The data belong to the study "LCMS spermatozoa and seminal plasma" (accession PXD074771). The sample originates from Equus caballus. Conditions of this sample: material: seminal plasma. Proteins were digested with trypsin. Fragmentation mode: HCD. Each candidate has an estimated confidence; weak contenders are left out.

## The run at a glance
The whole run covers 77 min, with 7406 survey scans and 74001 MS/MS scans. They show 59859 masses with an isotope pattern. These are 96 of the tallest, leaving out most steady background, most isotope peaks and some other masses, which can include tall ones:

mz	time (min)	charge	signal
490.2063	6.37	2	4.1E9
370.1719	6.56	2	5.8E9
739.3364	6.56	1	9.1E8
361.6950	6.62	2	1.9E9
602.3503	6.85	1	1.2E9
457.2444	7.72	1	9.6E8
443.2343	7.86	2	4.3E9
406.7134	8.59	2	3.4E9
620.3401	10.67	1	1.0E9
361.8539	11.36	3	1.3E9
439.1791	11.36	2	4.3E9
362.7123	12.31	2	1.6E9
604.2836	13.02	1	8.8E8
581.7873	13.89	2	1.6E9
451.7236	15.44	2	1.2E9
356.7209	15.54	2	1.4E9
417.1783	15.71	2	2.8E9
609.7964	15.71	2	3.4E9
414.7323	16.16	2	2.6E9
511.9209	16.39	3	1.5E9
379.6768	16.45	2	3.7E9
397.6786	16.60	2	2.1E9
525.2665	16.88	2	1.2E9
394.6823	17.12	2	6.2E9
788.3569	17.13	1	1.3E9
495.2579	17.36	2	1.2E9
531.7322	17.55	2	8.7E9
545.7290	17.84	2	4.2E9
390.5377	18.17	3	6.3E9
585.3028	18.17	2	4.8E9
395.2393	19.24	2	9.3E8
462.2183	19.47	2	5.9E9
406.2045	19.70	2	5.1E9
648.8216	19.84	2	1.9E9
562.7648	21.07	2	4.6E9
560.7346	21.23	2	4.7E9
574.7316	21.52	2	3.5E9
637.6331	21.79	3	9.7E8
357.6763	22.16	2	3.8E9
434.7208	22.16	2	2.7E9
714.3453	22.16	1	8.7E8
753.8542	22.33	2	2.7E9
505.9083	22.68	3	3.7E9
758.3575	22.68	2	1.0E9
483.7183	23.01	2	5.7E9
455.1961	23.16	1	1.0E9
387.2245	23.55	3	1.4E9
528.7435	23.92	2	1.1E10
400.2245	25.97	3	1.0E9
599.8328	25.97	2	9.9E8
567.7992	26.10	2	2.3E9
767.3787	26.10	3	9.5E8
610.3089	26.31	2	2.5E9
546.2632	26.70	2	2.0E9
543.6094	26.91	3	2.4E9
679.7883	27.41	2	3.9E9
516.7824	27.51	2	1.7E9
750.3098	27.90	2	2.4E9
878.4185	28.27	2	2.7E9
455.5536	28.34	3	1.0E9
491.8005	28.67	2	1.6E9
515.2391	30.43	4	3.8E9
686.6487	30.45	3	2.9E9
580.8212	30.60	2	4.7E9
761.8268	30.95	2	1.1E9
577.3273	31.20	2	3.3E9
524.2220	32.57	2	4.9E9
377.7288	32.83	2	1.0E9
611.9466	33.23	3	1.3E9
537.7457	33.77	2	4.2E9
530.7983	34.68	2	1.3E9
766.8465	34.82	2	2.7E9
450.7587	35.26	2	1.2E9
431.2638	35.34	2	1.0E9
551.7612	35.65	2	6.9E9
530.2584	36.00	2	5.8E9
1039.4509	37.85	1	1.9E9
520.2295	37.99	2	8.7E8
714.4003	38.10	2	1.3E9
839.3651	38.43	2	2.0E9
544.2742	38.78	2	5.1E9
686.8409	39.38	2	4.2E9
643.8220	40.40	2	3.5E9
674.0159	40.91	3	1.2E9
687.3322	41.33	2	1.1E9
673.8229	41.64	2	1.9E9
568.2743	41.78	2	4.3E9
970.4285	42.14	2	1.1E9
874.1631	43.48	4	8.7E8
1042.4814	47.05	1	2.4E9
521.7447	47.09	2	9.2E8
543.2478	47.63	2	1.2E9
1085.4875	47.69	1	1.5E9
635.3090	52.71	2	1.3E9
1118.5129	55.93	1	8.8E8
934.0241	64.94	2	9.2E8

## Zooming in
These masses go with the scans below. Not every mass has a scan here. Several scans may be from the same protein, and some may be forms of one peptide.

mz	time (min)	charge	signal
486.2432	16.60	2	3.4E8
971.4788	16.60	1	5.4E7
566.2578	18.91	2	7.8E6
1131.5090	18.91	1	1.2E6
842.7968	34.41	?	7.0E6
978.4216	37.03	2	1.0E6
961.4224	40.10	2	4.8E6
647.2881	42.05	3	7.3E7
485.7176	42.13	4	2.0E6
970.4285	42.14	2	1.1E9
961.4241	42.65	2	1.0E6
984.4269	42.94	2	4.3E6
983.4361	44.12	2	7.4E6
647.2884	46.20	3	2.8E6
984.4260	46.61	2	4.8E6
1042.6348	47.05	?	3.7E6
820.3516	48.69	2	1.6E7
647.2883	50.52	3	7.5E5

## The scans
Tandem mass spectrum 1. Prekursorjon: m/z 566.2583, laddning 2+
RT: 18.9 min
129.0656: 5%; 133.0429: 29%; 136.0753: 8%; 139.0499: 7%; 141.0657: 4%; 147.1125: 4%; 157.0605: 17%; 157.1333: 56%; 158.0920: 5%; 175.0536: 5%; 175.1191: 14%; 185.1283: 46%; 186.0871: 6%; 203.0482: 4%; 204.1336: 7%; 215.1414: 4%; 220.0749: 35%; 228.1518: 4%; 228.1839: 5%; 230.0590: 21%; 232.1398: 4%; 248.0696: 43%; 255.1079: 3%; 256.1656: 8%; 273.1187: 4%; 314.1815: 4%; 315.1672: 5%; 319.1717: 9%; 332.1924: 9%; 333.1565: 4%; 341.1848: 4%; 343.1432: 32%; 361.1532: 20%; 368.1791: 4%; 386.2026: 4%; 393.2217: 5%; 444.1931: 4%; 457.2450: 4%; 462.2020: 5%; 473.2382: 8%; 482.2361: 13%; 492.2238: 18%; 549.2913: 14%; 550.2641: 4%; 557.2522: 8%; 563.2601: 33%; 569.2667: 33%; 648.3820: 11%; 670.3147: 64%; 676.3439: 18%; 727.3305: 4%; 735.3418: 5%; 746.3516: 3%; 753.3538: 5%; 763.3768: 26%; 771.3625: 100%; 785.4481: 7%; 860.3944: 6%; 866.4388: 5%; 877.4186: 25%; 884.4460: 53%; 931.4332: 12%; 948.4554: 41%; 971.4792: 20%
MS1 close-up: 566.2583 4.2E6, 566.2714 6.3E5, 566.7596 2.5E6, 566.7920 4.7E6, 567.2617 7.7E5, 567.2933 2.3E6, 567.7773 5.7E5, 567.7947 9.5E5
Ion assignments:
mz,ion
133.0429,a_1
136.0753,immonium Y
158.0920,y_1-NH3
175.1191,y_1
220.0749,a_2
230.0590,b_2-H2O
232.1398,y_2
248.0696,b_2
319.1717,y_3
333.1565,a_3
343.1432,b_3-H2O
361.1532,b_3
444.1931,b_4-H2O
462.2020,b_4
482.2361,y_4
557.2522,parent-H2O(2+)
569.2667,y_5
670.3147,y_6
753.3538,y_7-H2O
771.3625,y_7
866.4388,y_8-H2O
884.4460,y_8
971.4792,y_9
Proposed sequence: C(cam)SLTTSYSGR (confidence 0.99)
Protein: Fibronectin type-II domain-containing protein (A0A3Q2I063)

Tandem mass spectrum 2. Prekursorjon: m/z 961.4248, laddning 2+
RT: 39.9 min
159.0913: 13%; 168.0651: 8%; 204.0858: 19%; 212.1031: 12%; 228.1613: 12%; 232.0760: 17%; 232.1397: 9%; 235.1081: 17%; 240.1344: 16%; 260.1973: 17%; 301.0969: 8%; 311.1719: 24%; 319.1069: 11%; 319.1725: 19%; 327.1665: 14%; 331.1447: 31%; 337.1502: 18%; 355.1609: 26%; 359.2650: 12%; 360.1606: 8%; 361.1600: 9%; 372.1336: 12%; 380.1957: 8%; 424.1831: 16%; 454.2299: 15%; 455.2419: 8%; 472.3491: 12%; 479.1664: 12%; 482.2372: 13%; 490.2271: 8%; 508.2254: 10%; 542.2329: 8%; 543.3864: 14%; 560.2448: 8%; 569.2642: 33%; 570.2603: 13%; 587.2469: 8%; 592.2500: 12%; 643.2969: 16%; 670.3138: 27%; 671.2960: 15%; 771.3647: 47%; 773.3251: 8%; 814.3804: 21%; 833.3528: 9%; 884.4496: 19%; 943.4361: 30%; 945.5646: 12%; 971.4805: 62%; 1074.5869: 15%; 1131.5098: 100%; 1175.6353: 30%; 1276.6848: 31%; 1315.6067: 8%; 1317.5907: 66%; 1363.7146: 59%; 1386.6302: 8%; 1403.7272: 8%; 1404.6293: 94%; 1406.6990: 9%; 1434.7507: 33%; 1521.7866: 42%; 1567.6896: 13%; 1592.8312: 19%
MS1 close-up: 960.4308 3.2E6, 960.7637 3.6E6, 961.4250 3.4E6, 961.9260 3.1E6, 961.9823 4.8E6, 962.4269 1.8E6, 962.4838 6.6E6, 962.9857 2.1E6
Relative to scan 1, the neutral mass is about 790.33 Da heavier. Recurring here: that scan's y_2, y_3, y_4, y_5, y_6, y_7, y_8 and y_9.
Ion assignments:
mz,ion
159.0913,immonium W
232.1397,y_2
319.1725,y_3
327.1665,a_4
337.1502,b_4-H2O
355.1609,b_4
482.2372,y_4
569.2642,y_5
587.2469,b_6-H2O
670.3138,y_6
771.3647,y_7
773.3251,b_7-H2O
884.4496,y_8
971.4805,y_9
1131.5098,y_10
1317.5907,y_11
1404.6293,y_12
1567.6896,y_13
Proposed sequence: D(-h2o)GSLYSWC(cam)SLTTSYSGR (confidence 0.55); alternatively DGS(-h2o)LYSWC(cam)SLTTSYSGR (confidence 0.30)
These differ only in where the modification sits.
Protein: Fibronectin type-II domain-containing protein (A0A3Q2I063)

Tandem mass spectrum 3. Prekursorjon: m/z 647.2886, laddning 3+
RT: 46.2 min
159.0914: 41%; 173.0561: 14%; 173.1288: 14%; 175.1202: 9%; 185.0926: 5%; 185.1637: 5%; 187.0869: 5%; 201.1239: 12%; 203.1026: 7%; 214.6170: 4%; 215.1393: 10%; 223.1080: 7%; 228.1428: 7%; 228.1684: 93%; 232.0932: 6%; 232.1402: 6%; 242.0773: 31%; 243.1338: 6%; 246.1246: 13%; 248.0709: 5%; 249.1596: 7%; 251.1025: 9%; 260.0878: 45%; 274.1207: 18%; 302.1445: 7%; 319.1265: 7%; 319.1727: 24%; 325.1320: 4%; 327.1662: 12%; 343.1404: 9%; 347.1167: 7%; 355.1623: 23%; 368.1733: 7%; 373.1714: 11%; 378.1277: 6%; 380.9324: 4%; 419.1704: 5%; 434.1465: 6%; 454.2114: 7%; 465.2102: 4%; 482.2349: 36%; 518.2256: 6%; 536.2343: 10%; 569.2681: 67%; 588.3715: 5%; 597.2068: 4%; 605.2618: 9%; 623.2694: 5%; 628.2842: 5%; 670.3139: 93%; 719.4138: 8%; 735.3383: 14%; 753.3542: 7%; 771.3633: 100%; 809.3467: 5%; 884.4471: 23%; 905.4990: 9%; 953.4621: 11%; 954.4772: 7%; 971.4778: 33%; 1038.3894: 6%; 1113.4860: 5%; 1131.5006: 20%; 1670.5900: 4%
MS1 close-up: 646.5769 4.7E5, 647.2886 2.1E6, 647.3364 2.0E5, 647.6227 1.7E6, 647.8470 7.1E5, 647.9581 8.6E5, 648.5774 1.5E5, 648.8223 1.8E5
Compared with scan 1, this peptide measures about 808.34 Da heavier. Shared peaks include scan 1's y_2, y_3, y_4, y_5, y_6, y_7, y_8 and y_9.
Ion assignments:
mz,ion
159.0914,immonium W
173.0561,b_2
173.1288,int. SL-CO
175.1202,y_1
185.0926,int. TT-H2O
201.1239,int. SL
203.1026,int. TT
215.1393,int. LT
223.1080,int. YS-CO
232.0932,a_3
232.1402,y_2
242.0773,b_3-H2O
246.1246,int. SW-CO
248.0709,int. C(cam)S
251.1025,int. YS
260.0878,b_3
274.1207,int. SW
302.1445,y_3-NH3
319.1727,y_3
347.1167,int. WC(cam)
355.1623,b_4-H2O
373.1714,b_4
434.1465,int. SWC(cam)
465.2102,y_4-NH3
482.2349,y_4
518.2256,b_5-H2O
536.2343,b_5
569.2681,y_5
605.2618,b_6-H2O
623.2694,b_6
670.3139,y_6
753.3542,y_7-H2O
771.3633,y_7
809.3467,b_7
884.4471,y_8
953.4621,y_9-H2O
971.4778,y_9
1038.3894,b_9-H2O
1131.5006,y_10
Proposed sequence: DGSLYSWC(cam)SLTTSYSGR (confidence 0.99)
Protein: Fibronectin type-II domain-containing protein (A0A3Q2I063)

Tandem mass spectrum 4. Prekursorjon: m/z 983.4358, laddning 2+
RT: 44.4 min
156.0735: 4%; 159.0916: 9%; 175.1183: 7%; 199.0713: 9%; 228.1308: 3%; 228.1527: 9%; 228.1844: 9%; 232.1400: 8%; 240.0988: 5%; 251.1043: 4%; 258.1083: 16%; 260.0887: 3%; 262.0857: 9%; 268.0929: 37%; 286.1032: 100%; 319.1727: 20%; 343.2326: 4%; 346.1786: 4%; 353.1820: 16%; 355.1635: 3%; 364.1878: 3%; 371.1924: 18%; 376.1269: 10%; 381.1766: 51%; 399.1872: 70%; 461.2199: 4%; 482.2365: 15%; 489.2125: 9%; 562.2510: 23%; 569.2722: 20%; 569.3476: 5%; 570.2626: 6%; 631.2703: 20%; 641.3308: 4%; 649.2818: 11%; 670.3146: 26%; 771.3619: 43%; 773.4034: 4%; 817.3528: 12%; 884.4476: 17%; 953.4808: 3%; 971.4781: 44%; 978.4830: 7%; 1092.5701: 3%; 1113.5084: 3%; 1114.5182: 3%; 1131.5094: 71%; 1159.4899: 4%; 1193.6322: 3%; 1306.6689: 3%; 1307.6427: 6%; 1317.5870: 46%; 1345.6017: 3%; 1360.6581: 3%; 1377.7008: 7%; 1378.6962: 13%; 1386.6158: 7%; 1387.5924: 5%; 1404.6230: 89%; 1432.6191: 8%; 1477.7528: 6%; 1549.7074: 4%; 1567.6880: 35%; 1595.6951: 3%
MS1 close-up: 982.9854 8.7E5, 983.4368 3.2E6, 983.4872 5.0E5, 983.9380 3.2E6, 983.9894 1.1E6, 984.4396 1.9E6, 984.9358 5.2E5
Relative to scan 3, this peptide measures about 26.01 Da heavier. Recurring here: that scan's y_3, y_4, y_5, y_6, y_7, y_8, y_9 and y_10. Shifted by that mass: scan 3's b_2 to 199.0713, b_3 to 286.1032, b_4 to 399.1872, b_5 to 562.2510, b_6 to 649.2818.
Ion assignments:
mz,ion
159.0916,immonium W
175.1183,y_1
199.0713,b_2
232.1400,y_2
251.1043,int. YS
258.1083,a_3
268.0929,b_3-H2O
286.1032,b_3
319.1727,y_3
346.1786,int. SLY-H2O
364.1878,int. SLY
371.1924,a_4
381.1766,b_4-H2O
399.1872,b_4
482.2365,y_4
562.2510,b_5
569.2722,y_5
631.2703,b_6-H2O
649.2818,b_6
670.3146,y_6
771.3619,y_7
817.3528,b_7-H2O
884.4476,y_8
971.4781,y_9
1113.5084,y_10-H2O
1114.5182,y_10-H2O isotope
1131.5094,y_10
1317.5870,y_11
1386.6158,y_12-H2O
1387.5924,y_12-NH3
1404.6230,y_12
1567.6880,y_13
Proposed sequence: (+26)-DGSLYSWC(cam)SLTTSYSGR (confidence 0.90)
Protein: Fibronectin type-II domain-containing protein (A0A3Q2I063)

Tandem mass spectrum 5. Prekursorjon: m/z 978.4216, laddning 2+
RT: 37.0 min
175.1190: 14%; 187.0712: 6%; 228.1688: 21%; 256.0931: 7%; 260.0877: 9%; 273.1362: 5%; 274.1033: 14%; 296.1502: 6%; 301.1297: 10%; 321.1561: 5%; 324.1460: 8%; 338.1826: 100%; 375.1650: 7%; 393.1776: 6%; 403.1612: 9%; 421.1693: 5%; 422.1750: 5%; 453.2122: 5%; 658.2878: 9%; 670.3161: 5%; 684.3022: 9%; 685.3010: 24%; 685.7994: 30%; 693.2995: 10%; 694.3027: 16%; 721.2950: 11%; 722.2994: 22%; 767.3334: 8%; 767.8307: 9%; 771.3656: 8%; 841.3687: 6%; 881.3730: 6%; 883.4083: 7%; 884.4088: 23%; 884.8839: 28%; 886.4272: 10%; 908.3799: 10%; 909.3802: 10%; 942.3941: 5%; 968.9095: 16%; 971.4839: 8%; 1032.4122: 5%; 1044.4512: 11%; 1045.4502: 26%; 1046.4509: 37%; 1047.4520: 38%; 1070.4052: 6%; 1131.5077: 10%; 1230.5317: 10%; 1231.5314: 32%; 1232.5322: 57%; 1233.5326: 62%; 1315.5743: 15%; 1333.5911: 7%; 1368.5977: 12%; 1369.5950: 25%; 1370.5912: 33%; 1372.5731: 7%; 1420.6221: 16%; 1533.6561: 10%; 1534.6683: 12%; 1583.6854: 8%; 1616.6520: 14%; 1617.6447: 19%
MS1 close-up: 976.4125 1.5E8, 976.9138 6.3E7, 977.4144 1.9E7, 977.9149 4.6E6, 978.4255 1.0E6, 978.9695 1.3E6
Ion assignments:
mz,ion
175.1190,y_1
260.0877,b_3
658.2878,y_11-H2O(2+)
670.3161,y_6
771.3656,y_7
883.4083,y_15-H2O(2+)
971.4839,y_9
1131.5077,y_10
1315.5743,y_11-H2O
1333.5911,y_11
1369.5950,b_12-H2O
1370.5912,b_12-H2O isotope
1420.6221,y_12
1583.6854,y_13
Proposed sequence: DGSLYSW(ox)C(cam)SLTTSYSGR (confidence 0.40)
Protein: Fibronectin type-II domain-containing protein (A0A3Q2I063), if the peptide is right

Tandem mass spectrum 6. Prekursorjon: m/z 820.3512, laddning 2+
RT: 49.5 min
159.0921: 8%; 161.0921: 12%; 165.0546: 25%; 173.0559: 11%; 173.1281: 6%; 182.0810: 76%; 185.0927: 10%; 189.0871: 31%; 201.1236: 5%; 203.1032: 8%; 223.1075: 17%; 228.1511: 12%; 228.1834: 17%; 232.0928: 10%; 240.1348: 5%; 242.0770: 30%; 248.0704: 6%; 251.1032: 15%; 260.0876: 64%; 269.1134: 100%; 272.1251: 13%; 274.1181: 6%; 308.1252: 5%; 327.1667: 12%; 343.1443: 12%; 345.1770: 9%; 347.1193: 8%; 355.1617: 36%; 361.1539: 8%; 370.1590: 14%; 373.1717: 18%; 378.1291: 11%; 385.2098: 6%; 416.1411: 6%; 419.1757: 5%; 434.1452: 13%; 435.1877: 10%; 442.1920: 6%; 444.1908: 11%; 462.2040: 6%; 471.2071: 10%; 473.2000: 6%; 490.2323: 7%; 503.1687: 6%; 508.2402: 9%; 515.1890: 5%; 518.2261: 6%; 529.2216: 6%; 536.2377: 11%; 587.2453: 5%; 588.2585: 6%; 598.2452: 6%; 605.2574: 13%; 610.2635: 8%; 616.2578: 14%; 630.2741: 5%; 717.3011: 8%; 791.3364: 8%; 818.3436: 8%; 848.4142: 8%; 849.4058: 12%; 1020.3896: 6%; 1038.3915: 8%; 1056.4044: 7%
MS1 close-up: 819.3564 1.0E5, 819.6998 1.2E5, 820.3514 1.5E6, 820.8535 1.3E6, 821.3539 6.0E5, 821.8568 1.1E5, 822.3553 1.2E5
Relative to scan 3, this peptide measures about 300.16 Da lighter. The peaks in common include that scan's b_2, b_3, b_4 and b_5. Shifted by that mass: scan 3's y_4 to 182.0810 (y_1 here), y_5 to 269.1134 (y_2 here), y_6 to 370.1590 (y_3 here), y_7 to 471.2071 (y_4 here).
Ion assignments:
mz,ion
159.0921,immonium W
161.0921,int. TS-CO
173.0559,b_2
173.1281,int. SL-CO
182.0810,y_1
185.0927,int. TT-H2O
189.0871,int. TS
201.1236,int. SL
203.1032,int. TT
232.0928,a_3
242.0770,b_3-H2O
248.0704,int. C(cam)S
251.1032,y_2-H2O
260.0876,b_3
269.1134,y_2
274.1181,int. SW
343.1443,int. C(cam)SL-H2O
345.1770,a_4
347.1193,int. WC(cam)
355.1617,b_4-H2O
361.1539,int. C(cam)SL
370.1590,y_3
373.1717,b_4
462.2040,int. C(cam)SLT
471.2071,y_4
508.2402,a_5
518.2261,b_5-H2O
536.2377,b_5
605.2574,b_6-H2O
791.3364,b_7-H2O
1038.3915,b_9-H2O
1056.4044,b_9
Proposed sequence: DGSLYSWC(cam)SLTTSY (confidence 0.99)
Protein: Fibronectin type-II domain-containing protein (A0A3Q2I063)

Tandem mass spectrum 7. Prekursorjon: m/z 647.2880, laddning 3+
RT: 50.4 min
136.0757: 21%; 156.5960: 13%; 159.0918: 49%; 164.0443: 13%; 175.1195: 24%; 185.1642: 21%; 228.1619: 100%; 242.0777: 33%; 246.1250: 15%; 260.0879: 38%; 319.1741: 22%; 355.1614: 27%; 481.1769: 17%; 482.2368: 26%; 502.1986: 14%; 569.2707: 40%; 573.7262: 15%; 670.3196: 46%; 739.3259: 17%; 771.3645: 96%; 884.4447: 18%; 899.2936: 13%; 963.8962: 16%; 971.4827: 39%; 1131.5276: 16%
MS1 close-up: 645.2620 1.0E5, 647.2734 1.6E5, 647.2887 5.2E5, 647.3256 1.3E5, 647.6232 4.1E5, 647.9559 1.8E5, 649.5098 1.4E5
Same precursor as scan 3, but 4 min later. Shared peaks include that scan's y_1, y_3, y_4, y_5, y_6, y_7, y_8 and y_9.
Ion assignments:
mz,ion
136.0757,immonium Y
159.0918,immonium W
175.1195,y_1
242.0777,b_3-H2O
260.0879,b_3
319.1741,y_3
355.1614,b_4-H2O
482.2368,y_4
569.2707,y_5
670.3196,y_6
771.3645,y_7
884.4447,y_8
971.4827,y_9
Proposed sequence: DGSLYSWC(cam)SLTTSYSGR (confidence 0.99)
Protein: Fibronectin type-II domain-containing protein (A0A3Q2I063)

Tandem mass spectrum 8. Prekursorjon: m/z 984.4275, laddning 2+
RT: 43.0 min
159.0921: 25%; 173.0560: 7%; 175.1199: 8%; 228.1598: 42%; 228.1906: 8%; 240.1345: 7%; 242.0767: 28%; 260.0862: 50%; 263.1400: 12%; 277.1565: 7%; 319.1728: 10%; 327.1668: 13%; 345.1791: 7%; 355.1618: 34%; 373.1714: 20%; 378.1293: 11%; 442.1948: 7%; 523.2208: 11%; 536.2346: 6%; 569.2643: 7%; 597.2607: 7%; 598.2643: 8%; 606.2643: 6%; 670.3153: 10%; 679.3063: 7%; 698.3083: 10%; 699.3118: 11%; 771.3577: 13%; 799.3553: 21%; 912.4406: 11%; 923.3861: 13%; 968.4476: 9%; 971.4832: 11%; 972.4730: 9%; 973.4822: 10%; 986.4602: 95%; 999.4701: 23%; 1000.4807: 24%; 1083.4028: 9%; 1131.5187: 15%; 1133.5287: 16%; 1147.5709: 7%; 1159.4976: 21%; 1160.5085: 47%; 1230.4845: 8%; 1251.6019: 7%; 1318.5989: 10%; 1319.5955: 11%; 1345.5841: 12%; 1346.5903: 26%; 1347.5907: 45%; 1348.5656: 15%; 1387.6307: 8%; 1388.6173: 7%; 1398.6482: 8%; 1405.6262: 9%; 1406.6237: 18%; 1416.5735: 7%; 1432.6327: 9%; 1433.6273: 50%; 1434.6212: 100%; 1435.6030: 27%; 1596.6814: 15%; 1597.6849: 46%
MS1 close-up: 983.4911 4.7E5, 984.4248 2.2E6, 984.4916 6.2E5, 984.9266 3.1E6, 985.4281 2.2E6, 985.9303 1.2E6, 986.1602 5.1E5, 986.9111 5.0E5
Ion assignments:
mz,ion
159.0921,immonium W
173.0560,b_2
175.1199,y_1
242.0767,b_3-H2O
260.0862,b_3
319.1728,y_3
345.1791,a_4
355.1618,b_4-H2O
373.1714,b_4
536.2346,b_5
597.2607,y_5
698.3083,y_6
799.3553,y_7
912.4406,y_8
999.4701,y_9
1000.4807,y_9 isotope
1159.4976,y_10
1345.5841,y_11
1432.6327,y_12
Proposed sequence: DGSLYSWC(cam)SLTTS(fo)YSGR (confidence 0.35); alternatively DGSLYSWC(cam)SLT(fo)TSYSGR (confidence 0.25); alternatively DGSLYSWC(cam)SLTT(fo)SYSGR (confidence 0.25)
These differ only in where the modification sits.
Protein: Fibronectin type-II domain-containing protein (A0A3Q2I063)

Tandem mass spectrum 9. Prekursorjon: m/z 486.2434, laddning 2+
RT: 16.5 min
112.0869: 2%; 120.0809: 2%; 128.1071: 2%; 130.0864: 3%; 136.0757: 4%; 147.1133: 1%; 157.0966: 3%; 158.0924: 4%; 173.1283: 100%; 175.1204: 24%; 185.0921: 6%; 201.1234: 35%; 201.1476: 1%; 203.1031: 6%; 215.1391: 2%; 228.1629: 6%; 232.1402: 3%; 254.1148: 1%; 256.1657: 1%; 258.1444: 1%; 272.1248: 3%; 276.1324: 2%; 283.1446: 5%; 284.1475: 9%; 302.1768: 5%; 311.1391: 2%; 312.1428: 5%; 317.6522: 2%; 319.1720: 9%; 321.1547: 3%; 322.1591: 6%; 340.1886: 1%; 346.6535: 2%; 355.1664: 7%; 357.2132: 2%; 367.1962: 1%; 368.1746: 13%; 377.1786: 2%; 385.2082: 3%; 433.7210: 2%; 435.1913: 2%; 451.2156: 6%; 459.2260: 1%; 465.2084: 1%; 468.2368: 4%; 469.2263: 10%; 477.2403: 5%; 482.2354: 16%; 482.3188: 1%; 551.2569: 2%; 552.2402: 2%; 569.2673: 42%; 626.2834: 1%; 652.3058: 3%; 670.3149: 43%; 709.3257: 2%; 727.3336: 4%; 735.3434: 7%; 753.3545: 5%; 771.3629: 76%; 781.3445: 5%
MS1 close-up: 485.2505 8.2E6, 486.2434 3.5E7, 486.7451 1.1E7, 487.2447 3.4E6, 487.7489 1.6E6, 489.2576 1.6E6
Compared with scan 1, this peptide measures about 160.03 Da lighter. Recurring here: scan 1's y_1, y_2, y_3, y_4, y_5, y_6 and y_7. Shifted by that mass: scan 1's b_3 to 201.1234 (b_2 here).
Ion assignments:
mz,ion
112.0869,immonium R-NH3
136.0757,immonium Y
158.0924,y_1-NH3
173.1283,a_2
175.1204,y_1
185.0921,int. TT-H2O
201.1234,b_2
203.1031,int. TT
215.1391,int. LT
232.1402,y_2
276.1324,y_5-H2O(2+)
319.1720,y_3
377.1786,y_7-H2O(2+)
385.2082,b_4-H2O
433.7210,y_8-H2O(2+)
465.2084,y_4-NH3
477.2403,parent-H2O(2+)
482.2354,y_4
551.2569,y_5-H2O
552.2402,y_5-NH3
569.2673,y_5
652.3058,y_6-H2O
670.3149,y_6
753.3545,y_7-H2O
771.3629,y_7
Proposed sequence: SLTTSYSGR (confidence 0.99)
Protein: Fibronectin type-II domain-containing protein (A0A3Q2I063)

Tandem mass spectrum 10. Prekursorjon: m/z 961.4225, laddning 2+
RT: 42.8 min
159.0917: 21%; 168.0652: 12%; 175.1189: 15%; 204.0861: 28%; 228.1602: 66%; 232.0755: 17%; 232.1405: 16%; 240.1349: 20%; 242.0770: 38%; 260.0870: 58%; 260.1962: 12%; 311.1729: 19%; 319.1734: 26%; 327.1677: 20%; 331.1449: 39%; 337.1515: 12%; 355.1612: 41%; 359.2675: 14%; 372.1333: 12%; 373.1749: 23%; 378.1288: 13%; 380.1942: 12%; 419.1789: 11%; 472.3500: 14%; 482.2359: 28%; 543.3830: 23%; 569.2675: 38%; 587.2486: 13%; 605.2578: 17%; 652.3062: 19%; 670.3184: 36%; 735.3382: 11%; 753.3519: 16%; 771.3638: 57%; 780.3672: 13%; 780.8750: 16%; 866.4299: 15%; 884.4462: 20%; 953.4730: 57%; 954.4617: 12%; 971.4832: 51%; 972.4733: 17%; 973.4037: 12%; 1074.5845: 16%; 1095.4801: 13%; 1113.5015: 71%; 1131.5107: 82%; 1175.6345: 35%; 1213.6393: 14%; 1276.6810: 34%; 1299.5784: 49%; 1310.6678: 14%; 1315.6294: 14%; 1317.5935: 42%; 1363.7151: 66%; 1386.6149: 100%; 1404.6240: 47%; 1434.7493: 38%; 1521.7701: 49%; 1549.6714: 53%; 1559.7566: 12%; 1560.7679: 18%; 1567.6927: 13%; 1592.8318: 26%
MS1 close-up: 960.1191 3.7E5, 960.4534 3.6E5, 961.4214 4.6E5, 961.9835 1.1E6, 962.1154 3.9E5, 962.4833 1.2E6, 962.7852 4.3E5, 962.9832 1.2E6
Compared with scan 7, this peptide measures about 18.01 Da lighter. The peaks in common include scan 7's y_1, y_3, y_4, y_5, y_6, y_7, y_8 and y_9.
Ion assignments:
mz,ion
159.0917,immonium W
175.1189,y_1
232.1405,y_2
242.0770,b_3-H2O
260.0870,b_3
319.1734,y_3
355.1612,b_4-H2O
373.1749,b_4
482.2359,y_4
569.2675,y_5
587.2486,b_6-H2O
605.2578,b_6
652.3062,y_6-H2O
670.3184,y_6
753.3519,y_7-H2O
771.3638,y_7
866.4299,y_8-H2O
884.4462,y_8
953.4730,y_9-H2O
954.4617,y_9-NH3
971.4832,y_9
1113.5015,y_10-H2O
1131.5107,y_10
1299.5784,y_11-H2O
1317.5935,y_11
1386.6149,y_12
1549.6714,y_13
Proposed sequence: DGSLYS(-h2o)WC(cam)SLTTSYSGR (confidence 0.80); alternatively DGSLYSWC(cam)S(-h2o)LTTSYSGR (confidence 0.05)
These differ only in where the modification sits.
Protein: Fibronectin type-II domain-containing protein (A0A3Q2I063)

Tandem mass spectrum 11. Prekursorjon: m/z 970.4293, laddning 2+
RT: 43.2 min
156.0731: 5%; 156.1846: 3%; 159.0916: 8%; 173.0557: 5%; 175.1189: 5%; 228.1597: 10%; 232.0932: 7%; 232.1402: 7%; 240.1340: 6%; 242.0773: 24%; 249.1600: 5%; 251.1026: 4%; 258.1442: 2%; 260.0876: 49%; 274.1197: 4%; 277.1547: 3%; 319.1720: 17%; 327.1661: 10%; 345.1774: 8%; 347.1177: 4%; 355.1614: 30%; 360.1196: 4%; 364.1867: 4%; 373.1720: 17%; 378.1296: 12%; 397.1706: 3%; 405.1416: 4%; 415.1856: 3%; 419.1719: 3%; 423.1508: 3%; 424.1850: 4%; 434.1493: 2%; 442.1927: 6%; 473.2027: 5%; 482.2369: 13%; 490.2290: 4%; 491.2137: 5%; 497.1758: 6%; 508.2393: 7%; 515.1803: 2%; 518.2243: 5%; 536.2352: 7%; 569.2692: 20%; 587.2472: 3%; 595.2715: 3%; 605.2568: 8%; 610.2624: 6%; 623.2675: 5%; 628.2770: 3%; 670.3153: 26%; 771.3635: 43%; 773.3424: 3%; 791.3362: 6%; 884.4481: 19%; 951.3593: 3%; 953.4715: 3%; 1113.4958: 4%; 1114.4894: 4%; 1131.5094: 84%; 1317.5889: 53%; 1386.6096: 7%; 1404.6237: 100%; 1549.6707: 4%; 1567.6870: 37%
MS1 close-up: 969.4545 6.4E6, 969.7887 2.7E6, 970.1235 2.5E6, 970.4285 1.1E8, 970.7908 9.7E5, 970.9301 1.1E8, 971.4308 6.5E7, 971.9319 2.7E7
Same neutral mass as scan 3, in a different charge state, but 3 min earlier. The peaks in common include scan 3's y_2, y_3, y_4, y_5, y_6, y_7, y_8 and y_10.
Ion assignments:
mz,ion
159.0916,immonium W
173.0557,b_2
175.1189,y_1
232.0932,a_3
232.1402,y_2
240.1340,int. GSL-H2O
242.0773,b_3-H2O
249.1600,int. LY-CO
251.1026,int. YS
258.1442,int. GSL
260.0876,b_3
274.1197,int. SW
277.1547,int. LY
319.1720,y_3
345.1774,a_4
347.1177,int. WC(cam)
355.1614,b_4-H2O
364.1867,int. SLY
373.1720,b_4
434.1493,int. SWC(cam)
482.2369,y_4
508.2393,a_5
518.2243,b_5-H2O
536.2352,b_5
569.2692,y_5
595.2715,a_6
605.2568,b_6-H2O
623.2675,b_6
670.3153,y_6
771.3635,y_7
791.3362,b_7-H2O
884.4481,y_8
951.3593,b_8-H2O
953.4715,y_9-H2O
1113.4958,y_10-H2O
1114.4894,y_10-NH3
1131.5094,y_10
1317.5889,y_11
1386.6096,y_12-H2O
1404.6237,y_12
1549.6707,y_13-H2O
1567.6870,y_13
Proposed sequence: DGSLYSWC(cam)SLTTSYSGR (confidence 0.99)
Protein: Fibronectin type-II domain-containing protein (A0A3Q2I063)

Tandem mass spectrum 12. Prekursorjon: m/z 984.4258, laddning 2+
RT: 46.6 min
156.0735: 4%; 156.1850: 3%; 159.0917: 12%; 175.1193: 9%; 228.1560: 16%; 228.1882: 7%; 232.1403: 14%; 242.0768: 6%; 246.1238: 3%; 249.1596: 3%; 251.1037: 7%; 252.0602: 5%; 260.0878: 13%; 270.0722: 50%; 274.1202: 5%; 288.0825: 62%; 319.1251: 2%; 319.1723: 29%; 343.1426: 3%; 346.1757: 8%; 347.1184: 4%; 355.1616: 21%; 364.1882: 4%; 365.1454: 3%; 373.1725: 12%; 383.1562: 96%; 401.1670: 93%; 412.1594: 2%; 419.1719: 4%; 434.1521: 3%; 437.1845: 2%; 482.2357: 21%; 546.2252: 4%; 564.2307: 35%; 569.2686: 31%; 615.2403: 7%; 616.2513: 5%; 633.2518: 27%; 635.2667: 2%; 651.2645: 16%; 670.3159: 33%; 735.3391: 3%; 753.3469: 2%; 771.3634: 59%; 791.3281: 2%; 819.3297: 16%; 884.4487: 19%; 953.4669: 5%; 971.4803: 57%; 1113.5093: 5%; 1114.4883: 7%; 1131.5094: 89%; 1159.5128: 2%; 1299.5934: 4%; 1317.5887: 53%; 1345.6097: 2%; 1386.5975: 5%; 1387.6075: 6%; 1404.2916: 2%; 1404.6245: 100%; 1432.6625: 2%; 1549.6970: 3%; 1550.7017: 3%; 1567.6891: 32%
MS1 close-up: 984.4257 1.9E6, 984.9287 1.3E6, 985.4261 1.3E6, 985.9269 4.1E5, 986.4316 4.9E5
Against scan 11, this peptide measures about 27.99 Da heavier. Shared peaks include that scan's y_5, y_6, y_7, y_8, y_10, y_11, y_12 and y_13. Shifted by that mass: scan 11's b_3 to 288.0825, b_4 to 401.1670, b_5 to 564.2307, b_6 to 651.2645.
Ion assignments:
mz,ion
159.0917,immonium W
175.1193,y_1
232.1403,y_2
246.1238,int. SW-CO
251.1037,int. YS
260.0878,a_3
270.0722,b_3-H2O
274.1202,int. SW
288.0825,b_3
319.1251,int. WC(cam)-CO
319.1723,y_3
346.1757,int. SLY-H2O
347.1184,int. WC(cam)
364.1882,int. SLY
373.1725,a_4
383.1562,b_4-H2O
401.1670,b_4
419.1719,int. YSW-H2O
434.1521,int. SWC(cam)
437.1845,int. YSW
482.2357,y_4
546.2252,b_5-H2O
564.2307,b_5
569.2686,y_5
633.2518,b_6-H2O
651.2645,b_6
670.3159,y_6
753.3469,y_7-H2O
771.3634,y_7
819.3297,b_7-H2O
884.4487,y_8
953.4669,y_9-H2O
971.4803,y_9
1113.5093,y_10-H2O
1114.4883,y_10-NH3
1131.5094,y_10
1317.5887,y_11
1387.6075,y_12-NH3
1404.6245,y_12
1567.6891,y_13
Proposed sequence: (fo)-DGSLYSWC(cam)SLTTSYSGR (confidence 0.85)
Protein: Fibronectin type-II domain-containing protein (A0A3Q2I063)

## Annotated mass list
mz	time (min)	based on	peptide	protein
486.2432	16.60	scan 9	SLTTSYSGR	Fibronectin type-II domain-containing protein (A0A3Q2I063)
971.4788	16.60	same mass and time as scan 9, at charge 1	SLTTSYSGR	Fibronectin type-II domain-containing protein (A0A3Q2I063)
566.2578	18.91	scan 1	C(cam)SLTTSYSGR	Fibronectin type-II domain-containing protein (A0A3Q2I063)
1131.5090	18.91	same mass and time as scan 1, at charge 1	C(cam)SLTTSYSGR	Fibronectin type-II domain-containing protein (A0A3Q2I063)
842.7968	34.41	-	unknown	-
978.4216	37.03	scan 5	DGSLYSW(ox)C(cam)SLTTSYSGR (only a guess)	Fibronectin type-II domain-containing protein (A0A3Q2I063), if the peptide is right
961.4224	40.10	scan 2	D(-h2o)GSLYSWC(cam)SLTTSYSGR (site uncertain)	Fibronectin type-II domain-containing protein (A0A3Q2I063)
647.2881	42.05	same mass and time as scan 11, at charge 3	DGSLYSWC(cam)SLTTSYSGR	Fibronectin type-II domain-containing protein (A0A3Q2I063)
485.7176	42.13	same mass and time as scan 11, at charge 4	DGSLYSWC(cam)SLTTSYSGR	Fibronectin type-II domain-containing protein (A0A3Q2I063)
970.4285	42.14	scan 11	DGSLYSWC(cam)SLTTSYSGR	Fibronectin type-II domain-containing protein (A0A3Q2I063)
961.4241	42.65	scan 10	DGSLYS(-h2o)WC(cam)SLTTSYSGR (site uncertain)	Fibronectin type-II domain-containing protein (A0A3Q2I063)
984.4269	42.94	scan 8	DGSLYSWC(cam)SLTTS(fo)YSGR (site uncertain)	Fibronectin type-II domain-containing protein (A0A3Q2I063)
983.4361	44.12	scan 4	(+26)-DGSLYSWC(cam)SLTTSYSGR	Fibronectin type-II domain-containing protein (A0A3Q2I063)
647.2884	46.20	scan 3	DGSLYSWC(cam)SLTTSYSGR	Fibronectin type-II domain-containing protein (A0A3Q2I063)
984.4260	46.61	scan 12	(fo)-DGSLYSWC(cam)SLTTSYSGR	Fibronectin type-II domain-containing protein (A0A3Q2I063)
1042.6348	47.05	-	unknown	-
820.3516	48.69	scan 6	DGSLYSWC(cam)SLTTSY	Fibronectin type-II domain-containing protein (A0A3Q2I063)
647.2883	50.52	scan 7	DGSLYSWC(cam)SLTTSYSGR	Fibronectin type-II domain-containing protein (A0A3Q2I063)

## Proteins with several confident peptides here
- Scans 1, 2, 3, 4, 6, 7, 8, 9, 10, 11 and 12: 4 peptides of Fibronectin type-II domain-containing protein (A0A3Q2I063). These scans cover residues 73-89 of its 142 residues. Scan 5 may belong here too.